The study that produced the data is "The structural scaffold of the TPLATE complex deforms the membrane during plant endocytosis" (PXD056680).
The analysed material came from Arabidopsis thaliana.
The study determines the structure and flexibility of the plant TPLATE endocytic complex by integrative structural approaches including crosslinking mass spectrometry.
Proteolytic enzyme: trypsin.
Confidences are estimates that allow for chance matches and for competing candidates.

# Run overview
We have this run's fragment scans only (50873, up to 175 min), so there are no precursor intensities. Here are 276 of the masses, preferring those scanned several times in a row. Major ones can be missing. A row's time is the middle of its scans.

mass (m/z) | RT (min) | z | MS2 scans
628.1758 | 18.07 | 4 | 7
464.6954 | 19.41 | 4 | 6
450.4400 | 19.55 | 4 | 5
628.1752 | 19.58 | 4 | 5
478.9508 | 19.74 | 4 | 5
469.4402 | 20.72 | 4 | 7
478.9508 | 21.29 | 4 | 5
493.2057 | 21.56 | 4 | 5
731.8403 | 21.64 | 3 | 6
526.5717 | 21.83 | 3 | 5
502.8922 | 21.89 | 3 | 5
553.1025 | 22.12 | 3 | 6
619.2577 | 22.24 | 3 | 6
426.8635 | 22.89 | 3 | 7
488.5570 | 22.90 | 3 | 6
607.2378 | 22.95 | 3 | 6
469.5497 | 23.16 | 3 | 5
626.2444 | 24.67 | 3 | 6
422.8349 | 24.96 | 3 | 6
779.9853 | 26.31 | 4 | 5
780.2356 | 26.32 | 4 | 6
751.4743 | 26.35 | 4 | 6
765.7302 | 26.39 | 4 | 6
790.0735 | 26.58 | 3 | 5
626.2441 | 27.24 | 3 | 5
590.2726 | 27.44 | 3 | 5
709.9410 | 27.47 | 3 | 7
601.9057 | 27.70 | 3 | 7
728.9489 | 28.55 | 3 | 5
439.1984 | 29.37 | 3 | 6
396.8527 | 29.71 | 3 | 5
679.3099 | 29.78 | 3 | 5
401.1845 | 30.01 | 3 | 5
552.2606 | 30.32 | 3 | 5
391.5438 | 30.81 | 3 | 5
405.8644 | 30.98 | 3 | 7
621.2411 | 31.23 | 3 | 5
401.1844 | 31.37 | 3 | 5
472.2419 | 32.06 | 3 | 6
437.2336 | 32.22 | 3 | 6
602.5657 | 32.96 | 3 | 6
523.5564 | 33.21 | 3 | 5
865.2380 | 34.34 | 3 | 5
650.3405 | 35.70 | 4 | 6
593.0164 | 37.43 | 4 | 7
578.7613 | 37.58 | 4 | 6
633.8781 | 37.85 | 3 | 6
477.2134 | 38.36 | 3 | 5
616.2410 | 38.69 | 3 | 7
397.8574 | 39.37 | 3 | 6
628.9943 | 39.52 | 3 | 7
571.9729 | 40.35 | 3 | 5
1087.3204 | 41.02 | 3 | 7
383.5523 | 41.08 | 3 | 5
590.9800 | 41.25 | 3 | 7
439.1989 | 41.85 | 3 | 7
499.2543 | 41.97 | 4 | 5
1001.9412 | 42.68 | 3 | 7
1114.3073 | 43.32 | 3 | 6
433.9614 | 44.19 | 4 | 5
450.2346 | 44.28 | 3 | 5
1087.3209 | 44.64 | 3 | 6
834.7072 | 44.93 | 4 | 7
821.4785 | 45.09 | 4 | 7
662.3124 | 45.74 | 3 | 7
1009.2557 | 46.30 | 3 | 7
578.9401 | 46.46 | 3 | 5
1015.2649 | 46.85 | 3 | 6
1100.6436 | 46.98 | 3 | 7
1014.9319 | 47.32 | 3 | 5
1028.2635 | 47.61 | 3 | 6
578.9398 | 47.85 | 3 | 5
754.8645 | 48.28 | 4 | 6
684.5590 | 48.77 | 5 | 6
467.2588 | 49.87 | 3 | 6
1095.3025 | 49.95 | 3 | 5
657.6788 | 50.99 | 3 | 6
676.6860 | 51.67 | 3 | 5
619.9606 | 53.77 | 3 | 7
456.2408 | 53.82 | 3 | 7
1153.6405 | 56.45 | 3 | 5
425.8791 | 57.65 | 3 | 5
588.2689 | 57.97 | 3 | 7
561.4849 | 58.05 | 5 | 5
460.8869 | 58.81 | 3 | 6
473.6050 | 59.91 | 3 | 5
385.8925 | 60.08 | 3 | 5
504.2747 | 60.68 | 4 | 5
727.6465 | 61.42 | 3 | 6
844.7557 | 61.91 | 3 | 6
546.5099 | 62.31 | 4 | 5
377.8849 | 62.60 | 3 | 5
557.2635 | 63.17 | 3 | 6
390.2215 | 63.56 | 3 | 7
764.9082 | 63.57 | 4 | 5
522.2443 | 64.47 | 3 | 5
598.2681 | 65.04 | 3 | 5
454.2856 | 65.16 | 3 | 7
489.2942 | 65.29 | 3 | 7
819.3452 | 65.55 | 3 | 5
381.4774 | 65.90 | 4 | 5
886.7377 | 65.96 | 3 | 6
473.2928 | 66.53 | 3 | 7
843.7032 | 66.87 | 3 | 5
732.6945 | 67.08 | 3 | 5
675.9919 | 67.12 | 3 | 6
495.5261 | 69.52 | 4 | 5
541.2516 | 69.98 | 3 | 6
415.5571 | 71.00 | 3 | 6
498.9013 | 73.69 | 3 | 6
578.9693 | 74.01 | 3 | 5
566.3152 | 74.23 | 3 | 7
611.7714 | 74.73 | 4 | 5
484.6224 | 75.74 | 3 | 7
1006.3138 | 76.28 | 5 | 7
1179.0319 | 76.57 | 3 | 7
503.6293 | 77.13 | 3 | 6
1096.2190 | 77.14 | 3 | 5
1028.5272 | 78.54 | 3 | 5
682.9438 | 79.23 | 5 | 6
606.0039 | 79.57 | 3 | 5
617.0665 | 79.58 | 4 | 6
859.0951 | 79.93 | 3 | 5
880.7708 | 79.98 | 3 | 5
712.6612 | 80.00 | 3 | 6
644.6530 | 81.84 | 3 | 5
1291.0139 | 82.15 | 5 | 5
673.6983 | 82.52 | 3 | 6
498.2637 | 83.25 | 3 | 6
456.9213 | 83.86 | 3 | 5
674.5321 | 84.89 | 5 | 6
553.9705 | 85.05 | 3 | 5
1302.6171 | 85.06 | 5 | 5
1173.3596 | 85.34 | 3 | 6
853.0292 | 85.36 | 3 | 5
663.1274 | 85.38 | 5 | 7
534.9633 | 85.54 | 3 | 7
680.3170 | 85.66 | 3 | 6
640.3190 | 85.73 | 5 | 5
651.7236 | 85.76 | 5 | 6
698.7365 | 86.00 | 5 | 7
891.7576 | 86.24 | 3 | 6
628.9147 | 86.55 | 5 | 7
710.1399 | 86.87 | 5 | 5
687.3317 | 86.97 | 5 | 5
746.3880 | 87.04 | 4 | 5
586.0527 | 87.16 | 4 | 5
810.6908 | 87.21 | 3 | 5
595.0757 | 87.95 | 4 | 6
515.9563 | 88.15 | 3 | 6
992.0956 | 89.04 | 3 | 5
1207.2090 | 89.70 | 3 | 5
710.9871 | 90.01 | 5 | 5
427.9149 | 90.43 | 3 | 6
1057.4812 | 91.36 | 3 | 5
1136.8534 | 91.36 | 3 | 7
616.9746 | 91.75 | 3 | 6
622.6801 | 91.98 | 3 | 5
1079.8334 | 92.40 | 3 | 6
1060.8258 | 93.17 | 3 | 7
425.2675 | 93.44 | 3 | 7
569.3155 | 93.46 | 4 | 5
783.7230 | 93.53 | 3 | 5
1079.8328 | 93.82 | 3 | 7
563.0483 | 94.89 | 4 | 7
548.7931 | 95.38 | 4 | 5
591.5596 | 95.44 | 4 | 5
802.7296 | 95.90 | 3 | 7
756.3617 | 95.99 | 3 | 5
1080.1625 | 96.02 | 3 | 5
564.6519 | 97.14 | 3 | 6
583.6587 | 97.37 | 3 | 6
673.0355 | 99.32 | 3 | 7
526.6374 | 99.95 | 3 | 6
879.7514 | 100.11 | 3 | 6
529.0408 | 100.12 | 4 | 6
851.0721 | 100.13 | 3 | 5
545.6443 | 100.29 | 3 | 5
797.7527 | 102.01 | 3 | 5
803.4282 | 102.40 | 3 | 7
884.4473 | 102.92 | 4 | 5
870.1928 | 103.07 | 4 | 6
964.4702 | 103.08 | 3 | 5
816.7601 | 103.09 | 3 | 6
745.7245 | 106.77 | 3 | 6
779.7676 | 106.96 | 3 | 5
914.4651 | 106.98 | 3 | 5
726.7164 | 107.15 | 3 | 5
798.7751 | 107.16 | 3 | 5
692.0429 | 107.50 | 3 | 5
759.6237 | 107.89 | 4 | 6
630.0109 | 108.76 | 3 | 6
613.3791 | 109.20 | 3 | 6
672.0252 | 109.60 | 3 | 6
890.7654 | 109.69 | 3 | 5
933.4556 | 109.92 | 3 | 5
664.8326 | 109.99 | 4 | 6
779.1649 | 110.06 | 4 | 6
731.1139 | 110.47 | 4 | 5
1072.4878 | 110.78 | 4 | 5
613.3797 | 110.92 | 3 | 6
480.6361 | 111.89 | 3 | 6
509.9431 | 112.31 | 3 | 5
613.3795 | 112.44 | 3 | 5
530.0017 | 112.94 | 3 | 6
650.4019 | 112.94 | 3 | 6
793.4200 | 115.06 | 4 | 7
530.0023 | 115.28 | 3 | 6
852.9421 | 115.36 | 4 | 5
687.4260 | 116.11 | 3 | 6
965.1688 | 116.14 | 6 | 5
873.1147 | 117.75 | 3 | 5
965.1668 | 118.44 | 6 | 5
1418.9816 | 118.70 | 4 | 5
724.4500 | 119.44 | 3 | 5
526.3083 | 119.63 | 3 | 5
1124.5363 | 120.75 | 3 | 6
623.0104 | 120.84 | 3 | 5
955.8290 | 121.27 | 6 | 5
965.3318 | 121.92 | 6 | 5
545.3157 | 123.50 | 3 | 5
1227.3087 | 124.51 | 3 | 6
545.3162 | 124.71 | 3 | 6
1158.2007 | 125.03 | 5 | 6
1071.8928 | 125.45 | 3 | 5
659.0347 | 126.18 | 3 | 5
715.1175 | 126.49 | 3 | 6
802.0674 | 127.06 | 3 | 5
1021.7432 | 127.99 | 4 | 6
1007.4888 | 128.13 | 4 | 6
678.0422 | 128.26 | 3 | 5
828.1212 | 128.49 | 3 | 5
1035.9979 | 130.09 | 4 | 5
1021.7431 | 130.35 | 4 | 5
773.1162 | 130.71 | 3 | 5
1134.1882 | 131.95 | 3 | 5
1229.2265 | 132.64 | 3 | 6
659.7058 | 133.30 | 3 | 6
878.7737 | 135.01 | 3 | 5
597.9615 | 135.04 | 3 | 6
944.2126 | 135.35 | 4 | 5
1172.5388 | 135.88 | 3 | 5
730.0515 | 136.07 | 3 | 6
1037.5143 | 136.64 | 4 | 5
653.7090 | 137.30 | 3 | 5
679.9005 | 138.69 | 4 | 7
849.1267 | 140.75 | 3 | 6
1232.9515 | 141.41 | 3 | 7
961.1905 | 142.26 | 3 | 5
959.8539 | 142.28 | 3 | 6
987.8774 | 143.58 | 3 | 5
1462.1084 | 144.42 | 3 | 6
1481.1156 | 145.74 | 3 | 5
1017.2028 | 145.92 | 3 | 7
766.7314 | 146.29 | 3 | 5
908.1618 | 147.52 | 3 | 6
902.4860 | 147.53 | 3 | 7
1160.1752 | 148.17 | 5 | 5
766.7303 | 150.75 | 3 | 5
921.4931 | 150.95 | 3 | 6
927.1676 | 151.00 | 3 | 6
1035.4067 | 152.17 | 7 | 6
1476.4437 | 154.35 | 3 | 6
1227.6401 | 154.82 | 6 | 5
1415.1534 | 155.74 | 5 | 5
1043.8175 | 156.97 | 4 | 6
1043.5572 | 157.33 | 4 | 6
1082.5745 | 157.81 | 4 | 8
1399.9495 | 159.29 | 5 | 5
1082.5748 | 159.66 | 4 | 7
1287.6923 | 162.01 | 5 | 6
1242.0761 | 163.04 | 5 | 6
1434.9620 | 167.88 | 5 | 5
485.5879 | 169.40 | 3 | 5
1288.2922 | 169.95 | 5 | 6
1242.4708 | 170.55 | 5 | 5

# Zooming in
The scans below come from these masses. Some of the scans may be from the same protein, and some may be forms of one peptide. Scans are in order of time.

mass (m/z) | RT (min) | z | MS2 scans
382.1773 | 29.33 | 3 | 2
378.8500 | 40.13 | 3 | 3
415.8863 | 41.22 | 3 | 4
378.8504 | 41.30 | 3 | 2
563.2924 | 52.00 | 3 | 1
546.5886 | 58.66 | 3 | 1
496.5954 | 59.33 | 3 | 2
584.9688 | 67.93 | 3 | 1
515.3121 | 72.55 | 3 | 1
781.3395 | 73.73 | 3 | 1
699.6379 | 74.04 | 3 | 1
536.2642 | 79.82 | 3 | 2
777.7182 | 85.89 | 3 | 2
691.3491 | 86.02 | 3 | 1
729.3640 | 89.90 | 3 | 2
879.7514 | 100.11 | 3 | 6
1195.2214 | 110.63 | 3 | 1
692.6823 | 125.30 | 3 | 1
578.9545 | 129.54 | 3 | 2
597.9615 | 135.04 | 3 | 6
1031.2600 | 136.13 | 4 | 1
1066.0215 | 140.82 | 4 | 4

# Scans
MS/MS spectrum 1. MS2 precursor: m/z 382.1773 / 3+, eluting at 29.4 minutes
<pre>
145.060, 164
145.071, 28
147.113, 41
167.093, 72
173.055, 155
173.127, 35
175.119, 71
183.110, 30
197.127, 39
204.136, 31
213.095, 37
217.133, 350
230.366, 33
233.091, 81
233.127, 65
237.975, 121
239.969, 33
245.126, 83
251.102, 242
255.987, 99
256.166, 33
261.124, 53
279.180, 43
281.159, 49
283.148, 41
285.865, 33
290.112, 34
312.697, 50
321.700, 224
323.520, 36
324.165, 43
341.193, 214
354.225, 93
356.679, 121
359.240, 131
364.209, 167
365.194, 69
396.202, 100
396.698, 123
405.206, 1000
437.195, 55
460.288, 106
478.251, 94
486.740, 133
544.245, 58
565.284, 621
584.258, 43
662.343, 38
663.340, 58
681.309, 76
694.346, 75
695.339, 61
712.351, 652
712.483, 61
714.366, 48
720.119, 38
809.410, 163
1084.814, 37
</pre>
Match: GDYPFSHH[+57.0215]K
Conf.: 0.75
Peaks accounted for:
| m/z | ion |
|---|---|
| 405.206 | y6(2+) |
| 712.351 | y5 |
| 565.284 | y4 |
| 217.133 | internal PF-CO |
| 341.193 | y2 |
| 145.060 | a2 |
| 809.410 | y6 |
| 173.055 | b2 |
| 486.740 | y7(2+) |
| 396.698 | y6-NH3(2+) |
| 356.679 | y5(2+) |
| 396.202 | y6-H2O(2+) |
| 478.251 | y3 |
| 245.126 | internal PF |
| 694.346 | y5-H2O |
| 233.127 | internal YP-CO |
| 544.245 | y8(2+) |
| 261.124 | internal YP |
| 324.165 | y2-NH3 |
| 283.148 | y4(2+) |
| 147.113 | y1 |

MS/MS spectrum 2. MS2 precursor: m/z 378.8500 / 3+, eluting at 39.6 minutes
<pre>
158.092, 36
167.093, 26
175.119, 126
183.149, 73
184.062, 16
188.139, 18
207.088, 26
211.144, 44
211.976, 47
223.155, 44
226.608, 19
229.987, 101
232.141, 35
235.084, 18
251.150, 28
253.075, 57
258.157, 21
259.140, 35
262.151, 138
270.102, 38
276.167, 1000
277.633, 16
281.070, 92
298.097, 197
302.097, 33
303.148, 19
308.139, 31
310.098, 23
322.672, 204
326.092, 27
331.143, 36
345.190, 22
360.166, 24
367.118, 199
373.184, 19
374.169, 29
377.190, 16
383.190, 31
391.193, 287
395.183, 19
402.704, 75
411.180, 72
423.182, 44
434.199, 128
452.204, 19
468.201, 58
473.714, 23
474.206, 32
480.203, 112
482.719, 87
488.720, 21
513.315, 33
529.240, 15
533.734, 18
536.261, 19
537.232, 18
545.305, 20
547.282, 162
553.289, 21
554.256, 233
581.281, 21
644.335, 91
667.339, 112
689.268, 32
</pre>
Match: [+57.0215]-LC[+57.0215]HIYDTR
Conf.: 0.90
Peaks accounted for:
| m/z | ion |
|---|---|
| 276.167 | y2 |
| 391.193 | y3 |
| 554.256 | y4 |
| 298.097 | internal C[+57.0215]H |
| 175.119 | y1 |
| 667.339 | y5 |
| 482.719 | y7(2+) |
| 402.704 | y6(2+) |
| 411.180 | internal C[+57.0215]HI |
| 468.201 | b3 |
| 223.155 | internal HI-CO |
| 270.102 | internal C[+57.0215]H-CO |
| 158.092 | y1-NH3 |
| 331.143 | b2 |
| 259.140 | y2-NH3 |
| 474.206 | y7-NH3(2+) |
| 374.169 | y3-NH3 |
| 251.150 | internal HI |
| 473.714 | y7-H2O(2+) |
| 581.281 | b4 |
| 553.289 | a4 |
| 258.157 | y2-H2O |
| 303.148 | a2 |
| 373.184 | y3-H2O |
| 537.232 | y4-NH3 |
| 277.633 | y4(2+) |
| 529.240 | internal HIYD |

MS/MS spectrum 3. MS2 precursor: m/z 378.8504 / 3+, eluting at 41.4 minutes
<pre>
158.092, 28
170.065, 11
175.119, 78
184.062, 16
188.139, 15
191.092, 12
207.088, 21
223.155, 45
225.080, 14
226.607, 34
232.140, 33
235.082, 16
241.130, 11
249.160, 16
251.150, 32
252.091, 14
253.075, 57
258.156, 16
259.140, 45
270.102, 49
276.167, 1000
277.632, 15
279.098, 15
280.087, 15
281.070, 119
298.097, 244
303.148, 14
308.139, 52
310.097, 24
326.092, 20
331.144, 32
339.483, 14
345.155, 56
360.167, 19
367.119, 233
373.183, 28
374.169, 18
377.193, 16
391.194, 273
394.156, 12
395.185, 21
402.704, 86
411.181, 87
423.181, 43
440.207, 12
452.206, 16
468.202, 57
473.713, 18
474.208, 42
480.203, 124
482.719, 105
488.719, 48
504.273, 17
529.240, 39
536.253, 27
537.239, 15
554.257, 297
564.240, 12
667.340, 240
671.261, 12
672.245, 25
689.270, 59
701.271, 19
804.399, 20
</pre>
The same precursor as scan 2, but 2 min later. Recurring here: that scan's y1, y2, y3, y4, y4(2+), y5, y6(2+) and y7(2+).
Match: [+57.0215]-LC[+57.0215]HIYDTR
Conf.: 0.90
Peaks accounted for:
| m/z | ion |
|---|---|
| 276.167 | y2 |
| 554.257 | y4 |
| 391.194 | y3 |
| 298.097 | internal C[+57.0215]H |
| 667.340 | y5 |
| 482.719 | y7(2+) |
| 411.181 | internal C[+57.0215]HI |
| 402.704 | y6(2+) |
| 175.119 | y1 |
| 468.202 | b3 |
| 270.102 | internal C[+57.0215]H-CO |
| 223.155 | internal HI-CO |
| 259.140 | y2-NH3 |
| 474.208 | y7-NH3(2+) |
| 529.240 | internal HIYD |
| 331.144 | b2 |
| 251.150 | internal HI |
| 373.183 | y3-H2O |
| 158.092 | y1-NH3 |
| 804.399 | y6 |
| 374.169 | y3-NH3 |
| 473.713 | y7-H2O(2+) |
| 258.156 | y2-H2O |
| 279.098 | internal YD |
| 277.632 | y4(2+) |
| 303.148 | a2 |
| 440.207 | a3 |

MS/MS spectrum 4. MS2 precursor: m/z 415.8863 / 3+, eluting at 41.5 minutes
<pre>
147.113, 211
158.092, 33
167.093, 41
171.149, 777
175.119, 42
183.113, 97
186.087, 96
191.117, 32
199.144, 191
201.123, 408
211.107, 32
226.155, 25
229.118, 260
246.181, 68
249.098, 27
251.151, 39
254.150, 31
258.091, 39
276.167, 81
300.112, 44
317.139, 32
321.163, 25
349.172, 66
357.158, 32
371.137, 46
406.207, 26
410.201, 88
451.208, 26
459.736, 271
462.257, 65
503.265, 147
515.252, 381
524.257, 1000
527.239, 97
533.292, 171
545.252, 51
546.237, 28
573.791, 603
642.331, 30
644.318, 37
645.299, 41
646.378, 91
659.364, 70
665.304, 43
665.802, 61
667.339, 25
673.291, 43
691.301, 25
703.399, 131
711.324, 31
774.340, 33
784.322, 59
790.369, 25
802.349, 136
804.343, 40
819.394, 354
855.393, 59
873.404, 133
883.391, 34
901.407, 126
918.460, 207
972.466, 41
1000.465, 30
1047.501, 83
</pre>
Match: VVEVC[+57.0215]RPC[+57.0215]VK
Conf.: 0.99
Peaks accounted for:
| m/z | ion |
|---|---|
| 524.257 | y8(2+) |
| 171.149 | a2 |
| 573.791 | y9(2+) |
| 201.123 | internal VE-CO |
| 515.252 | y8-H2O(2+) |
| 819.394 | y6 |
| 459.736 | y7(2+) |
| 229.118 | internal VE |
| 147.113 | y1 |
| 918.460 | y7 |
| 199.144 | b2 |
| 503.265 | y4 |
| 410.201 | y6(2+) |
| 1047.501 | y8 |
| 659.364 | y5 |
| 246.181 | y2 |
| 545.252 | internal EVC[+57.0215]R |
| 258.091 | internal PC[+57.0215] |
| 317.139 | internal C[+57.0215]R |
| 211.107 | internal VE-H2O |
| 357.158 | internal PC[+57.0215]V |
| 642.331 | y5-NH3 |
| 1000.465 | b8 |
| 406.207 | y3 |

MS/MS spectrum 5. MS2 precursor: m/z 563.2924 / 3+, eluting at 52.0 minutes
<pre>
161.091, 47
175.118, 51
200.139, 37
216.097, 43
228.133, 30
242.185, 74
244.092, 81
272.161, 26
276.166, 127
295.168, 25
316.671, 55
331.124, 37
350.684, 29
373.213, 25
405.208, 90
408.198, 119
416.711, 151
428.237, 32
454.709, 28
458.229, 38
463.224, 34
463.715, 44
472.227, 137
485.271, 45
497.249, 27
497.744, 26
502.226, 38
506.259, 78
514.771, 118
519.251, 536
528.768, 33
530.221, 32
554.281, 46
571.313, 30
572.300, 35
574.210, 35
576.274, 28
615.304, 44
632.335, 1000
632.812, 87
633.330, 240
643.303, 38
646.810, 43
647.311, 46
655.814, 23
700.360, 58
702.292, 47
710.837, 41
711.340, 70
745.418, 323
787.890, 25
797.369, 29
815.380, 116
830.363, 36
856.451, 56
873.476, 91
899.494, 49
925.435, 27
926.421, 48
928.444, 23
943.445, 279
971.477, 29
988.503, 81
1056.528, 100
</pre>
Match: LKDGASQDQILNETR
Conf.: 0.99
Peaks accounted for:
| m/z | ion |
|---|---|
| 632.335 | y5 |
| 519.251 | y4 |
| 745.418 | y6 |
| 943.445 | b9 |
| 633.330 | b12-H2O(2+) |
| 472.227 | b9(2+) |
| 276.166 | y2 |
| 408.198 | b8(2+) |
| 815.380 | b8 |
| 1056.528 | b10 |
| 873.476 | y7 |
| 405.208 | y3 |
| 988.503 | y8 |
| 244.092 | internal QD |
| 242.185 | b2 |
| 700.360 | b7 |
| 856.451 | y7-NH3 |
| 316.671 | y5(2+) |
| 175.118 | y1 |
| 926.421 | b9-NH3 |
| 485.271 | b5 |
| 463.715 | b9-NH3(2+) |
| 615.304 | y5-NH3 |
| 216.097 | internal SQ |
| 502.226 | y4-NH3 |
| 331.124 | internal SQD |
| 200.139 | internal LN-CO |
| 572.300 | b6 |
| 463.224 | b9-H2O(2+) |
| 528.768 | b10(2+) |
| 428.237 | y7-H2O(2+) |
| 228.133 | internal LN |
| 797.369 | b8-H2O |
| 971.477 | y8-NH3 |
| 350.684 | b7(2+) |
| 925.435 | b9-H2O |
| 787.890 | y14(2+) |
| 373.213 | y6(2+) |

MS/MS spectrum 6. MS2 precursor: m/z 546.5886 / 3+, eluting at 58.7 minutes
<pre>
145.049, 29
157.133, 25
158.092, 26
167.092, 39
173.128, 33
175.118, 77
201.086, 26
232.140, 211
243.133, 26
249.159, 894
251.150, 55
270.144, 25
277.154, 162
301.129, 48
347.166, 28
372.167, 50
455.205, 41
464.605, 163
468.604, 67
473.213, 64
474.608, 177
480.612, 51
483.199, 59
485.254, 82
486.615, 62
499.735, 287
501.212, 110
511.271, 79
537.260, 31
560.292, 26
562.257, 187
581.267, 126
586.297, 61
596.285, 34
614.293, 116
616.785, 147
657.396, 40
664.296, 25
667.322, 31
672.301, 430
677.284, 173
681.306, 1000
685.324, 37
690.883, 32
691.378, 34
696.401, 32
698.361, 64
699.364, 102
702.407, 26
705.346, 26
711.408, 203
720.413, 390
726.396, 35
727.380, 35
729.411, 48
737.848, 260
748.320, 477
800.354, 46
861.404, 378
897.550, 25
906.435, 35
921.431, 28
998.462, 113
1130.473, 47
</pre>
Match: YIEAYHLADTNDGR
Conf.: 0.99
Peaks accounted for:
| m/z | ion |
|---|---|
| 681.306 | y12(2+) |
| 249.159 | a2 |
| 748.320 | y7 |
| 672.301 | y12-H2O(2+) |
| 861.404 | y8 |
| 499.735 | y9(2+) |
| 737.848 | y13(2+) |
| 232.140 | y2 |
| 562.257 | y5 |
| 677.284 | y6 |
| 277.154 | b2 |
| 616.785 | y11(2+) |
| 581.267 | y10(2+) |
| 998.462 | y9 |
| 501.212 | internal EAYH |
| 175.118 | y1 |
| 251.150 | internal HL |
| 372.167 | internal AYH |
| 301.129 | internal YH |
| 347.166 | y3 |
| 201.086 | internal EA |
| 158.092 | y1-NH3 |
| 243.133 | internal IE |

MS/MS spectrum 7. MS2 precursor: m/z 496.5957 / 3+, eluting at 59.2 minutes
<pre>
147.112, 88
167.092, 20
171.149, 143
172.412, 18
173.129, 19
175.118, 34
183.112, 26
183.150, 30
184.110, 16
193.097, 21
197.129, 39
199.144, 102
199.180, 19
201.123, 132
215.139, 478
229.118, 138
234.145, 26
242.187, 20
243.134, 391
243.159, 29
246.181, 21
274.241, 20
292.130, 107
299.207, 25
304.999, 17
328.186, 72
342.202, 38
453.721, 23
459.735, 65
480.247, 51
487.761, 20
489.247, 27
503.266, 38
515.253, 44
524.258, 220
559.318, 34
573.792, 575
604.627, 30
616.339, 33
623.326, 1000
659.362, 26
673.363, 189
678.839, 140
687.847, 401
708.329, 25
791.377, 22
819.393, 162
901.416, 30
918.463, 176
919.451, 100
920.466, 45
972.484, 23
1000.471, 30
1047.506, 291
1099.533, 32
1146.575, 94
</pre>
Relative to scan 4, the neutral mass is about 242.13 Da heavier. The peaks in common include scan 4's y4, y5, y6, y7, y7(2+), y8, y8(2+) and y9(2+).
Match: LEVVEVC[+57.0215]RPC[+57.0215]VK
Conf.: 0.99
Peaks accounted for:
| m/z | ion |
|---|---|
| 623.326 | y10(2+) |
| 573.792 | y9(2+) |
| 215.139 | a2 |
| 687.847 | y11(2+) |
| 243.134 | b2 |
| 1047.506 | y8 |
| 524.258 | y8(2+) |
| 918.463 | y7 |
| 819.393 | y6 |
| 171.149 | internal VV-CO |
| 678.839 | y11-H2O(2+) |
| 229.118 | internal EV |
| 201.123 | internal EV-CO |
| 199.144 | internal VV |
| 1146.575 | y9 |
| 147.112 | y1 |
| 328.186 | internal EVV |
| 459.735 | y7(2+) |
| 515.253 | y8-H2O(2+) |
| 503.266 | y4 |
| 342.202 | b3 |
| 659.362 | y5 |
| 246.181 | y2 |

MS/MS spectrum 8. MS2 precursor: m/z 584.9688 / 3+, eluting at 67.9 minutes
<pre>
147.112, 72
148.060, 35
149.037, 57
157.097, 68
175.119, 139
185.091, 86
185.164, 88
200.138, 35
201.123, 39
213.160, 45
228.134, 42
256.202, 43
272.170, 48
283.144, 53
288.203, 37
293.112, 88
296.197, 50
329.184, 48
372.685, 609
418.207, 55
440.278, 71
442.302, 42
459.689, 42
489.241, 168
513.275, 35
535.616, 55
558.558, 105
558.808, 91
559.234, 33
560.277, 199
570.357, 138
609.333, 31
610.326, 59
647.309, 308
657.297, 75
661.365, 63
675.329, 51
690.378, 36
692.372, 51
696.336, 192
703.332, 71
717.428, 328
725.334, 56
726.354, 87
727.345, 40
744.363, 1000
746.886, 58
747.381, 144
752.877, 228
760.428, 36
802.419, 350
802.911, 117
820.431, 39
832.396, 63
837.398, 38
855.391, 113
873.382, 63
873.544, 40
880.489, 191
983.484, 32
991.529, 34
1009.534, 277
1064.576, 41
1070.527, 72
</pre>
Match: KLTVQFYEPSAAQDR
Conf.: 0.99
Peaks accounted for:
| m/z | ion |
|---|---|
| 744.363 | y7 |
| 372.685 | y7(2+) |
| 717.428 | b6 |
| 647.309 | y6 |
| 1009.534 | b8 |
| 560.277 | y5 |
| 880.489 | b7 |
| 489.241 | y4 |
| 175.119 | y1 |
| 570.357 | b5 |
| 855.391 | y8-H2O |
| 293.112 | internal YE |
| 726.354 | y7-H2O |
| 185.091 | internal PS |
| 157.097 | internal PS-CO |
| 418.207 | y3 |
| 329.184 | internal TVQ |
| 442.302 | b4 |
| 228.134 | internal VQ |
| 201.123 | internal TV |
| 200.138 | internal VQ-CO |
| 991.529 | b8-H2O |

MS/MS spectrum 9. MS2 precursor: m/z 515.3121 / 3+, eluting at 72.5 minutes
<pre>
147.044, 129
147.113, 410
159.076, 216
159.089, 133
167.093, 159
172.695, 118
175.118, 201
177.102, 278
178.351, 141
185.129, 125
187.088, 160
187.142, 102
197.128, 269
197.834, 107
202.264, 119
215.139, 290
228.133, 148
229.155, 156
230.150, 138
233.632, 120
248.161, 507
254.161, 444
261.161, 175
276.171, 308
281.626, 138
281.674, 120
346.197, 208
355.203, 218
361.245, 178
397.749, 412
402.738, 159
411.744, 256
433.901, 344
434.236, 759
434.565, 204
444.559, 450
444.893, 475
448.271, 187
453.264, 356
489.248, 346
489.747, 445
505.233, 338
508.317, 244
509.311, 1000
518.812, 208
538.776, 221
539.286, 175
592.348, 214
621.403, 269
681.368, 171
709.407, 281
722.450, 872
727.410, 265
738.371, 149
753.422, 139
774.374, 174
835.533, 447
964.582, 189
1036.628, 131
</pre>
Match: RPKPTELTLFLTK
Conf.: 0.99
Peaks accounted for:
| m/z | ion |
|---|---|
| 509.311 | p-H2O(3+) |
| 722.450 | y6 |
| 248.161 | y2 |
| 835.533 | y7 |
| 254.161 | b2 |
| 147.113 | y1 |
| 453.264 | b8-H2O(2+) |
| 215.139 | internal LT |
| 709.407 | b6 |
| 197.128 | internal LT-H2O |
| 621.403 | y5 |
| 411.744 | b7(2+) |
| 508.317 | y4 |
| 355.203 | b6(2+) |
| 592.348 | b10(2+) |
| 518.812 | b9(2+) |
| 346.197 | b6-H2O(2+) |
| 964.582 | y8 |
| 361.245 | y3 |
| 261.161 | internal LF |
| 402.738 | b7-H2O(2+) |
| 230.150 | y2-H2O |
| 1036.628 | b9 |
| 281.674 | b5-H2O(2+) |

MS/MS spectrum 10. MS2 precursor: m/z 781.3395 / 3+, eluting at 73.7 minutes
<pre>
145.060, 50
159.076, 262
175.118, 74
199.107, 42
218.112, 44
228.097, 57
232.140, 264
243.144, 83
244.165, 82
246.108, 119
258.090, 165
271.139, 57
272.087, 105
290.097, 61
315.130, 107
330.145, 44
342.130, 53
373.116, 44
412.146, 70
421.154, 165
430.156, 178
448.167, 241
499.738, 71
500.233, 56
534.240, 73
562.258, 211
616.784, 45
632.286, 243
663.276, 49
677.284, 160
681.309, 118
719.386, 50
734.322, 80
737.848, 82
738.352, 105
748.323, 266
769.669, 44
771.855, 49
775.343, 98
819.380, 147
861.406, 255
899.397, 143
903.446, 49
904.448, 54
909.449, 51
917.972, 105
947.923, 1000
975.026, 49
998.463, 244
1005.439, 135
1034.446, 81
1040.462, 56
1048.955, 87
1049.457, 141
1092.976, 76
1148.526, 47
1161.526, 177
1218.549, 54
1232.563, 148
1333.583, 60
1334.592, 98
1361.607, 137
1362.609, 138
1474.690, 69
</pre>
Against scan 6, the neutral mass is about 704.25 Da heavier. Recurring here: scan 6's y6, y7, y8, y9, y9(2+), y11(2+), y12(2+) and y13(2+).
Match: TGSSDPC[+57.0215]YIEAYHLADTNDGR
Conf.: 0.99
Peaks accounted for:
| m/z | ion |
|---|---|
| 947.923 | y16(2+) |
| 748.323 | y7 |
| 232.140 | y2 |
| 159.076 | b2 |
| 861.406 | y8 |
| 998.463 | y9 |
| 448.167 | b5 |
| 562.258 | y5 |
| 430.156 | b5-H2O |
| 1161.526 | y10 |
| 258.090 | internal PC[+57.0215] |
| 421.154 | internal PC[+57.0215]Y |
| 677.284 | y6 |
| 1232.563 | y11 |
| 819.380 | y14(2+) |
| 899.397 | y15(2+) |
| 1049.457 | y18(2+) M+1 |
| 1362.609 | y12 M+1 |
| 1361.607 | y12 |
| 1005.439 | y17(2+) |
| 246.108 | b3 |
| 681.309 | y12(2+) |
| 315.130 | b4-H2O |
| 272.087 | internal SSD-H2O |
| 738.352 | y13(2+) M+1 |
| 1048.955 | y18(2+) |
| 737.848 | y13(2+) |
| 734.322 | internal PC[+57.0215]YIEA |
| 175.118 | y1 |
| 534.240 | internal PC[+57.0215]YI |
| 499.738 | y9(2+) |
| 1474.690 | y13 |
| 290.097 | internal SSD |
| 228.097 | b3-H2O |
| 145.060 | internal GS |
| 663.276 | internal PC[+57.0215]YIE |
| 616.784 | y11(2+) |
| 330.145 | y3-NH3 |
| 373.116 | internal DPC[+57.0215] |
| 218.112 | a3 |

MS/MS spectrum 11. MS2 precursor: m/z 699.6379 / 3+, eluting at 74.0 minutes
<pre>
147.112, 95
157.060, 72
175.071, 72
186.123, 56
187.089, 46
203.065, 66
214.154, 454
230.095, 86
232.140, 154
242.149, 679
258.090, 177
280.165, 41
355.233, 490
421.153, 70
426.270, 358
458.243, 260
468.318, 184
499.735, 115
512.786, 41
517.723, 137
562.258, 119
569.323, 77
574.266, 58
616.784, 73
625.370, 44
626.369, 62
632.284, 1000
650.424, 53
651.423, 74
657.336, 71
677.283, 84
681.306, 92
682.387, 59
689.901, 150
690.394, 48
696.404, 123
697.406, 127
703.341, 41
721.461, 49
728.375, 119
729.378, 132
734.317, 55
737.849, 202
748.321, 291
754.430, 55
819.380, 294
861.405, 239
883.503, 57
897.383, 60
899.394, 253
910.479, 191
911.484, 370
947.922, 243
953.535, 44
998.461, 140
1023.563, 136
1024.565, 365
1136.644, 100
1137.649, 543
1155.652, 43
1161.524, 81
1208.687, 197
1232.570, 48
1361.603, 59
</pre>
Compared with scan 10, the neutral mass is about 245.10 Da lighter. The peaks in common include scan 10's y11, y11(2+), y12, y12(2+), y13(2+), y14(2+), y15(2+) and y16(2+). Moved by the same mass: scan 10's b5 to 203.065 (b2 here).
Match: SDPC[+57.0215]YIEAYHLADTNDGR
Conf.: 0.99
Peaks accounted for:
| m/z | ion |
|---|---|
| 632.284 | y16(3+) |
| 819.380 | y14(2+) |
| 748.321 | y7 |
| 899.394 | y15(2+) |
| 947.922 | y16(2+) |
| 861.405 | y8 |
| 737.849 | y13(2+) |
| 232.140 | y2 |
| 998.461 | y9 |
| 562.258 | y5 |
| 499.735 | y9(2+) |
| 681.306 | y12(2+) |
| 677.283 | y6 |
| 1161.524 | y10 |
| 616.784 | y11(2+) |
| 175.071 | a2 |
| 421.153 | internal PC[+57.0215]Y |
| 203.065 | b2 |
| 1361.603 | y12 |
| 734.317 | internal PC[+57.0215]YIEA |
| 1232.570 | y11 |

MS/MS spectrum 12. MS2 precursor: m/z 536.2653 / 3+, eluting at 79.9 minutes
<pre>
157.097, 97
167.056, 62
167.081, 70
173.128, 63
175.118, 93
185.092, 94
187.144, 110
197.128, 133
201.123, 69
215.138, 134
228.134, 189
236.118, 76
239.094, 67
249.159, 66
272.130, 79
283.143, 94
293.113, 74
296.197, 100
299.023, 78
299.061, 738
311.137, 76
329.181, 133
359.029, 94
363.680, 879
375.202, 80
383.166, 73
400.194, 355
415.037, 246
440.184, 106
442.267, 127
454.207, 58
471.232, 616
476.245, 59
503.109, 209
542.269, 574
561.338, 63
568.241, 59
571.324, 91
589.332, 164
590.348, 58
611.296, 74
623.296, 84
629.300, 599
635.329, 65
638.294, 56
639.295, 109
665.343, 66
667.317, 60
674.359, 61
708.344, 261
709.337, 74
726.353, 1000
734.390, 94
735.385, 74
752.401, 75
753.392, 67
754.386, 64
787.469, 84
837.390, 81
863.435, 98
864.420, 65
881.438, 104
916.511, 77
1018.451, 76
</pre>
Match: LTVQFYEPSAAQD[-18.0106]R
Conf.: 0.90
Peaks accounted for:
| m/z | ion |
|---|---|
| 726.353 | y7 |
| 363.680 | y7(2+) |
| 471.232 | y4 |
| 629.300 | y6 |
| 542.269 | y5 |
| 400.194 | y3 |
| 708.344 | y7-H2O |
| 228.134 | internal VQ |
| 589.332 | b5 |
| 215.138 | b2 |
| 197.128 | b2-H2O |
| 329.181 | internal TVQ |
| 442.267 | b4 |
| 187.144 | a2 |
| 440.184 | internal FYE |
| 881.438 | b7 |
| 296.197 | b3-H2O |
| 863.435 | b7-H2O |
| 157.097 | internal PS-CO |
| 734.390 | b6-H2O |
| 185.092 | internal PS |
| 283.143 | internal FY-CO |
| 175.118 | y1 |
| 571.324 | b5-H2O |
| 837.390 | y8-H2O |
| 375.202 | internal VQF |
| 1018.451 | y9 |
| 311.137 | internal FY |
| 236.118 | y4(2+) |
| 752.401 | b6 |
| 293.113 | internal YE |
| 611.296 | y6-H2O |
| 383.166 | y3-NH3 |
| 167.081 | internal PS-H2O |
| 201.123 | internal TV |
| 864.420 | b7-NH3 |
| 173.128 | internal TV-CO |
| 561.338 | a5 |
| 568.241 | internal QFYE |
| 454.207 | y4-NH3 |
| 638.294 | y11-H2O(2+) |

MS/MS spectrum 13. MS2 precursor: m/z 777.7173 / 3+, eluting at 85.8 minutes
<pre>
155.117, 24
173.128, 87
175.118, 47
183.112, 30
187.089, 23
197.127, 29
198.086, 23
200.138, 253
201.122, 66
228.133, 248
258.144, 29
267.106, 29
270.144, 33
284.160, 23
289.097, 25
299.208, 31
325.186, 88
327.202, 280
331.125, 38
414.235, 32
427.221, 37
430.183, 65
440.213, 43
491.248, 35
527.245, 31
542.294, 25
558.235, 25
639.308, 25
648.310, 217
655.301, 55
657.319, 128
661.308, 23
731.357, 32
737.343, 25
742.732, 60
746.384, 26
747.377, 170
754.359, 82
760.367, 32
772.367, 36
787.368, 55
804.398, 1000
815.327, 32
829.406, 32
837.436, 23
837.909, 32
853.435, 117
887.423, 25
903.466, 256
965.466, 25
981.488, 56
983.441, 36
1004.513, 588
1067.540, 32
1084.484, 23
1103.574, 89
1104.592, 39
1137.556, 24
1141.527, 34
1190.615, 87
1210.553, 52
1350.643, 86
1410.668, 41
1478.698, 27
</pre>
Match: NLVSQDPVQC[+57.0215]SVTVGVS[-18.0106]QFER
Conf.: 0.50
Not ruled out: NLVSQDPVQC[+57.0215]SVTVGVSQFE[-18.0106]R [0.40]
Same sequence; the site is what is uncertain.
Fragments explained for the leading candidate:
| m/z | ion |
|---|---|
| 804.398 | y7 |
| 1004.513 | y9 |
| 327.202 | b3 |
| 903.466 | y8 |
| 200.138 | a2 |
| 228.133 | b2 |
| 648.310 | y5 |
| 747.377 | y6 |
| 657.319 | b6 |
| 853.435 | b8 |
| 1103.574 | y10 |
| 325.186 | internal PVQ |
| 173.128 | internal VT-CO |
| 1190.615 | y11 |
| 1350.643 | y12 |
| 201.122 | internal VT |
| 981.488 | b9 |
| 787.368 | y7-NH3 |
| 1210.553 | b11-H2O |
| 175.118 | y1 |
| 440.213 | internal QDPV |
| 1410.668 | b13-H2O |
| 331.125 | internal SQD |
| 1141.527 | b10 |
| 414.235 | b4 |
| 829.406 | y15-NH3(2+) |
| 837.909 | y15(2+) |
| 299.208 | a3 |
| 183.112 | internal VT-H2O |
| 258.144 | internal TVG |
| 197.127 | internal PV |
| 1478.698 | y13 |
| 289.097 | internal QC[+57.0215] |
| 737.343 | b7-NH3 |
| 542.294 | b5 |
| 639.308 | b6-H2O |
| 198.086 | internal S[-18.0106]Q |

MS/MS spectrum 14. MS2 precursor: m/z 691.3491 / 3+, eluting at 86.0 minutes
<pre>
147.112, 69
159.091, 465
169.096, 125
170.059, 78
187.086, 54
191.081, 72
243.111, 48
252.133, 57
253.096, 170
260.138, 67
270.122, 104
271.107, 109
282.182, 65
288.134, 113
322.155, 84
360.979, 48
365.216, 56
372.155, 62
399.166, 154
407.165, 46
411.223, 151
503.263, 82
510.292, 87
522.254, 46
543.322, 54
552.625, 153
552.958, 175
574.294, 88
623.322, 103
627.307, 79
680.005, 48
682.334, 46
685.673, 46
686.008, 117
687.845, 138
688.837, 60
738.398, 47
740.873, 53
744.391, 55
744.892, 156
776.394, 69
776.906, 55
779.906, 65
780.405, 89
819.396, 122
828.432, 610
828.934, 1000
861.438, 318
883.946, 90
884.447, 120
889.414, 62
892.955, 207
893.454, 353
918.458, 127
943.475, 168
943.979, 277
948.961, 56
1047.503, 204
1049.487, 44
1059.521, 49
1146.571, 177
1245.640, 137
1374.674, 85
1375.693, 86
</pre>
Compared with scan 7, this peptide measures about 584.26 Da heavier. Recurring here: scan 7's y1, y4, y6, y7, y8, y9, y10(2+) and y11(2+).
Match: WTEPALEVVEVC[+57.0215]RPC[+57.0215]VK
Conf.: 0.99
Peaks accounted for:
| m/z | ion |
|---|---|
| 828.934 | y14(2+) M+1 |
| 828.432 | y14(2+) |
| 159.091 | imm W |
| 893.454 | y15(2+) M+1 |
| 943.979 | y16(2+) M+1 |
| 892.955 | y15(2+) |
| 1047.503 | y8 |
| 1146.571 | y9 |
| 552.958 | y14(3+) M+1 |
| 943.475 | y16(2+) |
| 399.166 | b3-H2O |
| 552.625 | y14(3+) |
| 411.223 | internal EPAL |
| 687.845 | y11(2+) |
| 1245.640 | y10 |
| 918.458 | y7 |
| 169.096 | internal PA |
| 819.396 | y6 |
| 884.447 | y15-NH3(2+) |
| 288.134 | b2 |
| 270.122 | b2-H2O |
| 623.322 | y10(2+) |
| 883.946 | y15-H2O(2+) |
| 780.405 | y13(2+) M+1 |
| 510.292 | internal PALEV |
| 1374.674 | y11 |
| 503.263 | y4 |
| 147.112 | y1 |
| 260.138 | a2 |
| 282.182 | internal PAL |
| 779.906 | y13(2+) |
| 252.133 | y4(2+) |
| 744.391 | y12(2+) |
| 685.673 | p-NH3(3+) |

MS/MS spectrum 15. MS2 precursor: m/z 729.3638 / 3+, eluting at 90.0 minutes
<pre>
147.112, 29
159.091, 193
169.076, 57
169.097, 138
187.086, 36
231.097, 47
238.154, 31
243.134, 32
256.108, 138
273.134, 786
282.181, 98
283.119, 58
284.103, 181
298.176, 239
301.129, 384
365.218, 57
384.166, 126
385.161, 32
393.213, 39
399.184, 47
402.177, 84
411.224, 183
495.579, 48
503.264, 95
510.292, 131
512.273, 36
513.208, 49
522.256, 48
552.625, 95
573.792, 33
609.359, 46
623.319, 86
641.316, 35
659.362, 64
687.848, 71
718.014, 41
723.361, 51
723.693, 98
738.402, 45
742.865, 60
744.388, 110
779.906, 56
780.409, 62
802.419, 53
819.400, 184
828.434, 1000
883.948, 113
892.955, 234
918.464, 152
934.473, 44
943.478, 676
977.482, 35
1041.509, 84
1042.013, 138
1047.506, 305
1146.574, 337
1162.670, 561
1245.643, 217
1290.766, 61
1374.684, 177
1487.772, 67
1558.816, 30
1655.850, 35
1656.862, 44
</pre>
Relative to scan 14, the neutral mass is about 114.04 Da heavier. Shared peaks include that scan's y10(2+), y11, y11(2+), y12(2+), y13(2+), y14(2+), y15(2+) and y16(2+). Shifted by that mass: that scan's b2 to 402.177 (b3 here).
Match: NWTEPALEVVEVC[+57.0215]RPC[+57.0215]VK
Conf.: 0.99
Peaks accounted for:
| m/z | ion |
|---|---|
| 828.434 | y14(2+) |
| 273.134 | a2 |
| 943.478 | y16(2+) |
| 301.129 | b2 |
| 1146.574 | y9 |
| 1047.506 | y8 |
| 892.955 | y15(2+) |
| 1245.643 | y10 |
| 159.091 | imm W |
| 819.400 | y6 |
| 411.224 | internal EPAL |
| 284.103 | b2-NH3 |
| 1374.684 | y11 |
| 918.464 | y7 |
| 169.097 | internal PA |
| 510.292 | internal PALEV |
| 384.166 | b3-H2O |
| 883.948 | y15-H2O(2+) |
| 744.388 | y12(2+) |
| 723.693 | p-NH3(3+) |
| 282.181 | internal PAL |
| 503.264 | y4 |
| 623.319 | y10(2+) |
| 402.177 | b3 |
| 687.848 | y11(2+) |
| 1487.772 | y12 |
| 659.362 | y5 |
| 780.409 | y13(2+) M+1 |
| 283.119 | b2-H2O |
| 779.906 | y13(2+) |
| 723.361 | p-H2O(3+) |
| 513.208 | b4-H2O |
| 231.097 | internal TE |
| 399.184 | internal TEPA |
| 609.359 | internal PALEVV |
| 934.473 | y16-H2O(2+) |
| 1656.862 | y14 M+1 |
| 1655.850 | y14 |
| 573.792 | y9(2+) |
| 243.134 | internal LE |
| 1558.816 | y13 |
| 147.112 | y1 |

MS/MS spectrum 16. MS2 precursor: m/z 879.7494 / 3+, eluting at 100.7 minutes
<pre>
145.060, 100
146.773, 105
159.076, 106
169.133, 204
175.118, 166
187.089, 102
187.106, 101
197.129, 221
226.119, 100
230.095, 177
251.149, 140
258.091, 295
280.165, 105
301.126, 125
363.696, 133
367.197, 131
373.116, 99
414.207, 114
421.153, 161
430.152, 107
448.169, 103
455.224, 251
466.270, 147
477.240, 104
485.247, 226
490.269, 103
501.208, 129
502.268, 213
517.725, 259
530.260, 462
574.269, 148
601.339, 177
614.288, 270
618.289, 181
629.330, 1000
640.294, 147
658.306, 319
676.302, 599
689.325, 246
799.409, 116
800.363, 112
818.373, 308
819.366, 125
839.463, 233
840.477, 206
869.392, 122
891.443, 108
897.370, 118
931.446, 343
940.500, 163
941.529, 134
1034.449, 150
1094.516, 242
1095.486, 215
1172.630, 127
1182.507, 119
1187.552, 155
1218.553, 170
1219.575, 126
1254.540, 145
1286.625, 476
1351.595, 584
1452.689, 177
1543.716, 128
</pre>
Match: VPPTAYPLTGSSDPC[+57.0215]YIEAYHLAD
Conf.: 0.90
Peaks accounted for:
| m/z | ion |
|---|---|
| 629.330 | b6 |
| 676.302 | y11(2+) |
| 1351.595 | y11 |
| 1286.625 | b13 |
| 530.260 | internal PPTAY |
| 931.446 | y8 |
| 818.373 | y7 |
| 258.091 | internal PC[+57.0215] |
| 455.224 | y4 |
| 689.325 | y6 |
| 1094.516 | y9 |
| 839.463 | b8 |
| 485.247 | internal AYHL |
| 197.129 | b2 |
| 169.133 | a2 |
| 618.289 | y5 |
| 230.095 | internal PC[+57.0215]-CO |
| 421.153 | internal PC[+57.0215]Y |
| 466.270 | b5 |
| 1254.540 | y10 |
| 251.149 | internal HL |
| 367.197 | internal PPTA |
| 501.208 | internal EAYH |
| 1543.716 | b15 |
| 800.363 | y7-H2O |
| 159.076 | internal TG |
| 145.060 | internal GS |
| 373.116 | internal DPC[+57.0215] |

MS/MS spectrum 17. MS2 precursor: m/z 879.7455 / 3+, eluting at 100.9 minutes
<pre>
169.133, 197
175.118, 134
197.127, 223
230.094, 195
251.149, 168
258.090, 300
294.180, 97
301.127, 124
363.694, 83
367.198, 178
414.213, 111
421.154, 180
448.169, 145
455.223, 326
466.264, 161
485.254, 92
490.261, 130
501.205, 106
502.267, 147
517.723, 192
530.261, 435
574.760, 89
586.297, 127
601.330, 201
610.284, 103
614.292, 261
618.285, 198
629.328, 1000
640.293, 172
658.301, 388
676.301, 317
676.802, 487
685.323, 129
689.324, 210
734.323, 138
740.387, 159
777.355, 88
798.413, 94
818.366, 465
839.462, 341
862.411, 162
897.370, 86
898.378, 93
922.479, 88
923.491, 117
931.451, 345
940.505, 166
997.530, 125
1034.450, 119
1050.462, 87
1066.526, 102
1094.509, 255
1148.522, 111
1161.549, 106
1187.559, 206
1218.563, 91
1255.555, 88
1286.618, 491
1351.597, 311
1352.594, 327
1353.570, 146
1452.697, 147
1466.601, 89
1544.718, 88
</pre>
Same precursor as scan 16 and at about the same time. The peaks in common include that scan's y4, y5, y6, y7, y8, y9, y11 and y11(2+).
Match: VPPTAYPLTGSSDPC[+57.0215]YIEAYHLAD
Conf.: 0.98
Peaks accounted for:
| m/z | ion |
|---|---|
| 629.328 | b6 |
| 1286.618 | b13 |
| 676.802 | y11(2+) M+1 |
| 818.366 | y7 |
| 530.261 | internal PPTAY |
| 931.451 | y8 |
| 839.462 | b8 |
| 1352.594 | y11 M+1 |
| 455.223 | y4 |
| 676.301 | y11(2+) |
| 1351.597 | y11 |
| 258.090 | internal PC[+57.0215] |
| 1094.509 | y9 |
| 197.127 | b2 |
| 689.324 | y6 |
| 601.330 | a6 |
| 618.285 | y5 |
| 169.133 | a2 |
| 230.094 | internal PC[+57.0215]-CO |
| 421.154 | internal PC[+57.0215]Y |
| 367.198 | internal PPTA |
| 251.149 | internal HL |
| 940.505 | b9 |
| 466.264 | b5 |
| 997.530 | b10 |
| 301.127 | internal YH |
| 414.213 | internal YHL |
| 501.205 | internal EAYH |
| 294.180 | b3 |

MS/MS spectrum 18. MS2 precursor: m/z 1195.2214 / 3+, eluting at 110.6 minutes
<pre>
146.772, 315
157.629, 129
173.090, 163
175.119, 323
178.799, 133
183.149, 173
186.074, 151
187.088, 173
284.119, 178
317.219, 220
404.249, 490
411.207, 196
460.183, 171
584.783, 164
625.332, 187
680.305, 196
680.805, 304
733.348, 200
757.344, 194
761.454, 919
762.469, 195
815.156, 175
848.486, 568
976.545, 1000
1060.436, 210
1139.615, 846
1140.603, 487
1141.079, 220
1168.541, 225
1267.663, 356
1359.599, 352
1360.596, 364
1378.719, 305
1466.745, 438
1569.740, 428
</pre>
Match: AVAEYTGTYM[+15.9949]YEGSGFMATAAQQYGASPFLSGLK
Conf.: 0.35
Not ruled out: AVAEYTGTYMYEGSGFM[+15.9949]ATAAQQYGASPFLSGLK [0.25]
Same sequence; the site is what is uncertain.
Fragments explained for the leading candidate:
| m/z | ion |
|---|---|
| 976.545 | y10 |
| 761.454 | y7 |
| 1139.615 | y11 |
| 848.486 | y8 |
| 404.249 | y4 |
| 1267.663 | y12 |
| 317.219 | y3 |
| 625.332 | y12-H2O(2+) |
| 173.090 | internal AT |

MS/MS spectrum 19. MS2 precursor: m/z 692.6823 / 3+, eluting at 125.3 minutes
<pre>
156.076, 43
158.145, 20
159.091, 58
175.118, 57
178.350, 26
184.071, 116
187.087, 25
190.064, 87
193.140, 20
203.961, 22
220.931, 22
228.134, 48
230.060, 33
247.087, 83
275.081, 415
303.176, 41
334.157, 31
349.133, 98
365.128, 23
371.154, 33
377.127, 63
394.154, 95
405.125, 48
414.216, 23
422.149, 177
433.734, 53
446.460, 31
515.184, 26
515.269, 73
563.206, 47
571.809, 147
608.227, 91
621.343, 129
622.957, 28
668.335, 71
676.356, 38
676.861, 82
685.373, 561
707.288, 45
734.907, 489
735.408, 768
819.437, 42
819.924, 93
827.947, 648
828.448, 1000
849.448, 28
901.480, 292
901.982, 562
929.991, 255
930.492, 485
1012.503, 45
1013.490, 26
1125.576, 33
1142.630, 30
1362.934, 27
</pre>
Match: [+57.0215]-C[+57.0215]GFWVQVLYYPFRGAR
Conf.: 0.90
Peaks accounted for:
| m/z | ion |
|---|---|
| 828.448 | y13(2+) M+1 |
| 735.408 | y12(2+) M+1 |
| 827.947 | y13(2+) |
| 901.982 | y14(2+) M+1 |
| 685.373 | y11(2+) |
| 734.907 | y12(2+) |
| 930.492 | y15(2+) M+1 |
| 275.081 | b2 |
| 901.480 | y14(2+) |
| 929.991 | y15(2+) |
| 422.149 | b3 |
| 571.809 | y9(2+) |
| 621.343 | y10(2+) |
| 394.154 | a3 |
| 608.227 | b4 |
| 190.064 | a1 |
| 247.087 | a2 |
| 676.861 | y11-NH3(2+) |
| 515.269 | y8(2+) |
| 159.091 | imm W |
| 175.118 | y1 |
| 433.734 | y7(2+) |
| 228.134 | internal VQ |
| 1012.503 | y8-NH3 |
| 819.437 | y13-NH3(2+) |
| 303.176 | y3 |
| 1125.576 | y9-NH3 |
| 334.157 | internal FW |
| 414.216 | internal WVQ |

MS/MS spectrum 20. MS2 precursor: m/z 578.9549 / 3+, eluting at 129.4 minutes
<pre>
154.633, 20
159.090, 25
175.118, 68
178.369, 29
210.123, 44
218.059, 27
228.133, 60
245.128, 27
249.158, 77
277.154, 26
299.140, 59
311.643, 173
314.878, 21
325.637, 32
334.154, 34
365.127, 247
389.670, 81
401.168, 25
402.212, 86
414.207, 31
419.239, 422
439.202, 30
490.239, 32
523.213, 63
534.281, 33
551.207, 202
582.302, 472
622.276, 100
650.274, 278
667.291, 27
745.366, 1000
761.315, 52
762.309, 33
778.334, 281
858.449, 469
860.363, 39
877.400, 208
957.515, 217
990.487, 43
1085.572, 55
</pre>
Match: C[+57.0215]GFWVQVLYYPFR
Conf.: 0.99
Peaks accounted for:
| m/z | ion |
|---|---|
| 745.366 | y5 |
| 582.302 | y4 |
| 858.449 | y6 |
| 419.239 | y3 |
| 778.334 | b6 |
| 650.274 | b5 |
| 365.127 | b3 |
| 957.515 | y7 |
| 877.400 | b7 |
| 551.207 | b4 |
| 622.276 | a5 |
| 402.212 | y3-NH3 |
| 249.158 | internal LY-CO |
| 175.118 | y1 |
| 523.213 | a4 |
| 228.133 | internal VQ |
| 1085.572 | y8 |
| 210.123 | y3(2+) |
| 990.487 | b8 |
| 334.154 | internal FW |
| 245.128 | internal PF |
| 218.059 | b2 |
| 277.154 | internal LY |
| 159.090 | imm W |

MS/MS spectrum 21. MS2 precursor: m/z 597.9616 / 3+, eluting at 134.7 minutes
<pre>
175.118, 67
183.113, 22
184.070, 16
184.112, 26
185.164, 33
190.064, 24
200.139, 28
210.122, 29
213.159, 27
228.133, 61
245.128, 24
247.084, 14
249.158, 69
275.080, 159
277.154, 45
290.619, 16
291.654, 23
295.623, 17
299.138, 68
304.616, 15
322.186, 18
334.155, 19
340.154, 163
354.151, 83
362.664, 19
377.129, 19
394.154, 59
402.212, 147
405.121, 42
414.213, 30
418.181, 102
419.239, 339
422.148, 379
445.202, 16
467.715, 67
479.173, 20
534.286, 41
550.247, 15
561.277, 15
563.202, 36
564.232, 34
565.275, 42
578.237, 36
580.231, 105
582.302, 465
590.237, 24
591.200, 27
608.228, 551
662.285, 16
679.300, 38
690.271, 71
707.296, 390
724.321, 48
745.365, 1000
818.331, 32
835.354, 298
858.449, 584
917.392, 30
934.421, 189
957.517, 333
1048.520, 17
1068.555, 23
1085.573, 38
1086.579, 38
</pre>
Relative to scan 20, this peptide measures about 57.02 Da heavier. Shared peaks include that scan's y1, y3, y3(2+), y4, y5, y6, y7 and y8. Shifted by that mass: that scan's b2 to 275.080, b3 to 422.148, b4 to 608.228, b5 to 707.296, b6 to 835.354.
Match: [+57.0215]-C[+57.0215]GFWVQVLYYPFR
Conf.: 0.65
Peaks accounted for:
| m/z | ion |
|---|---|
| 745.365 | y5 |
| 858.449 | y6 |
| 608.228 | b4 |
| 582.302 | y4 |
| 707.296 | b5 |
| 422.148 | b3 |
| 419.239 | y3 |
| 957.517 | y7 |
| 835.354 | b6 |
| 934.421 | b7 |
| 275.080 | b2 |
| 402.212 | y3-NH3 |
| 580.231 | a4 |
| 249.158 | internal LY-CO |
| 175.118 | y1 |
| 228.133 | internal VQ |
| 394.154 | a3 |
| 277.154 | internal LY |
| 565.275 | y4-NH3 |
| 1086.579 | y8 M+1 |
| 679.300 | a5 |
| 1085.573 | y8 |
| 185.164 | internal VL-CO |
| 818.331 | b6-NH3 |
| 414.213 | internal WVQ |
| 917.392 | b7-NH3 |
| 210.122 | y3(2+) |
| 200.139 | internal VQ-CO |
| 213.159 | internal VL |
| 190.064 | a1 |
| 245.128 | internal PF |
| 1068.555 | y8-NH3 |
| 291.654 | y4(2+) |
| 334.155 | internal FW |
| 322.186 | y2 |
| 561.277 | internal FWVQ |
| 247.084 | a2 |

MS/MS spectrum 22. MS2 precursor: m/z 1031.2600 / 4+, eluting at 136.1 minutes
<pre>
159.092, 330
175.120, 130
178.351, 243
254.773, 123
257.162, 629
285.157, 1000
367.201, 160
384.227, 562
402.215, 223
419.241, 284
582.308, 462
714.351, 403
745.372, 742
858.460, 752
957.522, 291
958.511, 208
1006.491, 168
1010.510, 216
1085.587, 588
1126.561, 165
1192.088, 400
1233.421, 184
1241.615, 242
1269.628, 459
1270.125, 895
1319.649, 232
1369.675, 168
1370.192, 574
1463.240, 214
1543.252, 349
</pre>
Match: [+57.0215]-NLVSQDPVQC[+57.0215]SVTVGVSQFERC[+57.0215]GFWVQVLYYPFR
Conf.: 0.40
Peaks accounted for:
| m/z | ion |
|---|---|
| 285.157 | b2 |
| 1270.125 | y20(2+) M+1 |
| 858.460 | y6 |
| 745.372 | y5 |
| 257.162 | a2 |
| 1085.587 | y8 |
| 384.227 | b3 |
| 582.308 | y4 |
| 1269.628 | y20(2+) |
| 714.351 | b6 |
| 159.092 | imm W |
| 957.522 | y7 |
| 419.241 | y3 |
| 402.215 | y3-NH3 |
| 1010.510 | y15(2+) |
| 1369.675 | y22(2+) |
| 367.201 | b3-NH3 |
| 175.120 | y1 |

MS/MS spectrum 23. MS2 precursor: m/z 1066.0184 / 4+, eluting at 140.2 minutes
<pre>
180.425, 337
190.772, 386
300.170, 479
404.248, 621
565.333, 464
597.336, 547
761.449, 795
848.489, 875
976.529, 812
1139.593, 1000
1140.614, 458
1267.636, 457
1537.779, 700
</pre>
Match: LWPSLPAVAEYTGTYMYEGSGFMATAAQQYGASPFLSGLK
Conf.: 0.60
Peaks accounted for:
| m/z | ion |
|---|---|
| 1139.593 | y11 |
| 848.489 | y8 |
| 976.529 | y10 |
| 761.449 | y7 |
| 1537.779 | y15 |
| 404.248 | y4 |
| 597.336 | b5 |
| 300.170 | b2 |
| 565.333 | internal PSLPAV |
| 1267.636 | y12 |

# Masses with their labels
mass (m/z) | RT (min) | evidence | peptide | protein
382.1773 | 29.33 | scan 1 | GDYPFSHH[+57.0215]K (uncertain) | TPLATE, if the peptide is right
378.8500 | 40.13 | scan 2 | [+57.0215]-LC[+57.0215]HIYDTR | TPLATE
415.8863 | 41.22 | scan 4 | VVEVC[+57.0215]RPC[+57.0215]VK | TPLATE
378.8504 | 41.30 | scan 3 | [+57.0215]-LC[+57.0215]HIYDTR | TPLATE
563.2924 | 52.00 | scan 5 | LKDGASQDQILNETR | TPLATE
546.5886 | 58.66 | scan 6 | YIEAYHLADTNDGR | TPLATE
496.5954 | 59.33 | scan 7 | LEVVEVC[+57.0215]RPC[+57.0215]VK | TPLATE
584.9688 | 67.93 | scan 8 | KLTVQFYEPSAAQDR | TPLATE
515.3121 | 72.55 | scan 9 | RPKPTELTLFLTK | TPLATE
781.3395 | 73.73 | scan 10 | TGSSDPC[+57.0215]YIEAYHLADTNDGR | TPLATE
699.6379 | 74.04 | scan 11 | SDPC[+57.0215]YIEAYHLADTNDGR | TPLATE
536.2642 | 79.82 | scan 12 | LTVQFYEPSAAQD[-18.0106]R | TPLATE
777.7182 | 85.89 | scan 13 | NLVSQDPVQC[+57.0215]SVTVGVS[-18.0106]QFER (site uncertain) | TPLATE
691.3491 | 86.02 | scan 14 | WTEPALEVVEVC[+57.0215]RPC[+57.0215]VK | TPLATE
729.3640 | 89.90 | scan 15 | NWTEPALEVVEVC[+57.0215]RPC[+57.0215]VK | TPLATE
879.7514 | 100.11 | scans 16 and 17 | VPPTAYPLTGSSDPC[+57.0215]YIEAYHLAD | TPLATE
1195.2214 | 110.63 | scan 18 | AVAEYTGTYM[+15.9949]YEGSGFMATAAQQYGASPFLSGLK (only a guess) | TPLATE, if the peptide is right
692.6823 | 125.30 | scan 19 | [+57.0215]-C[+57.0215]GFWVQVLYYPFRGAR | TPLATE
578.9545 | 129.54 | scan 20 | C[+57.0215]GFWVQVLYYPFR | TPLATE
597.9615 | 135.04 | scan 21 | [+57.0215]-C[+57.0215]GFWVQVLYYPFR (uncertain) | TPLATE, if the peptide is right
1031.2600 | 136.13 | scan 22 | [+57.0215]-NLVSQDPVQC[+57.0215]SVTVGVSQFERC[+57.0215]GFWVQVLYYPFR (only a guess) | TPLATE, if the peptide is right
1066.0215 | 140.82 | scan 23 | LWPSLPAVAEYTGTYMYEGSGFMATAAQQYGASPFLSGLK (uncertain) | TPLATE, if the peptide is right

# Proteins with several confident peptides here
- Scans 2, 3, 4, 5, 6, 7, 8, 9, 10, 11, 12, 13, 14, 15, 16, 17, 19 and 20: 16 peptides of Protein TPLATE (TPLATE, F4J8D3). These scans cover residues 499-516, 536-543, 549-563, 715-729, 744-756, 765-793 and 836-872 of its 1176 residues. Scans 1, 18, 21, 22 and 23 may belong here too.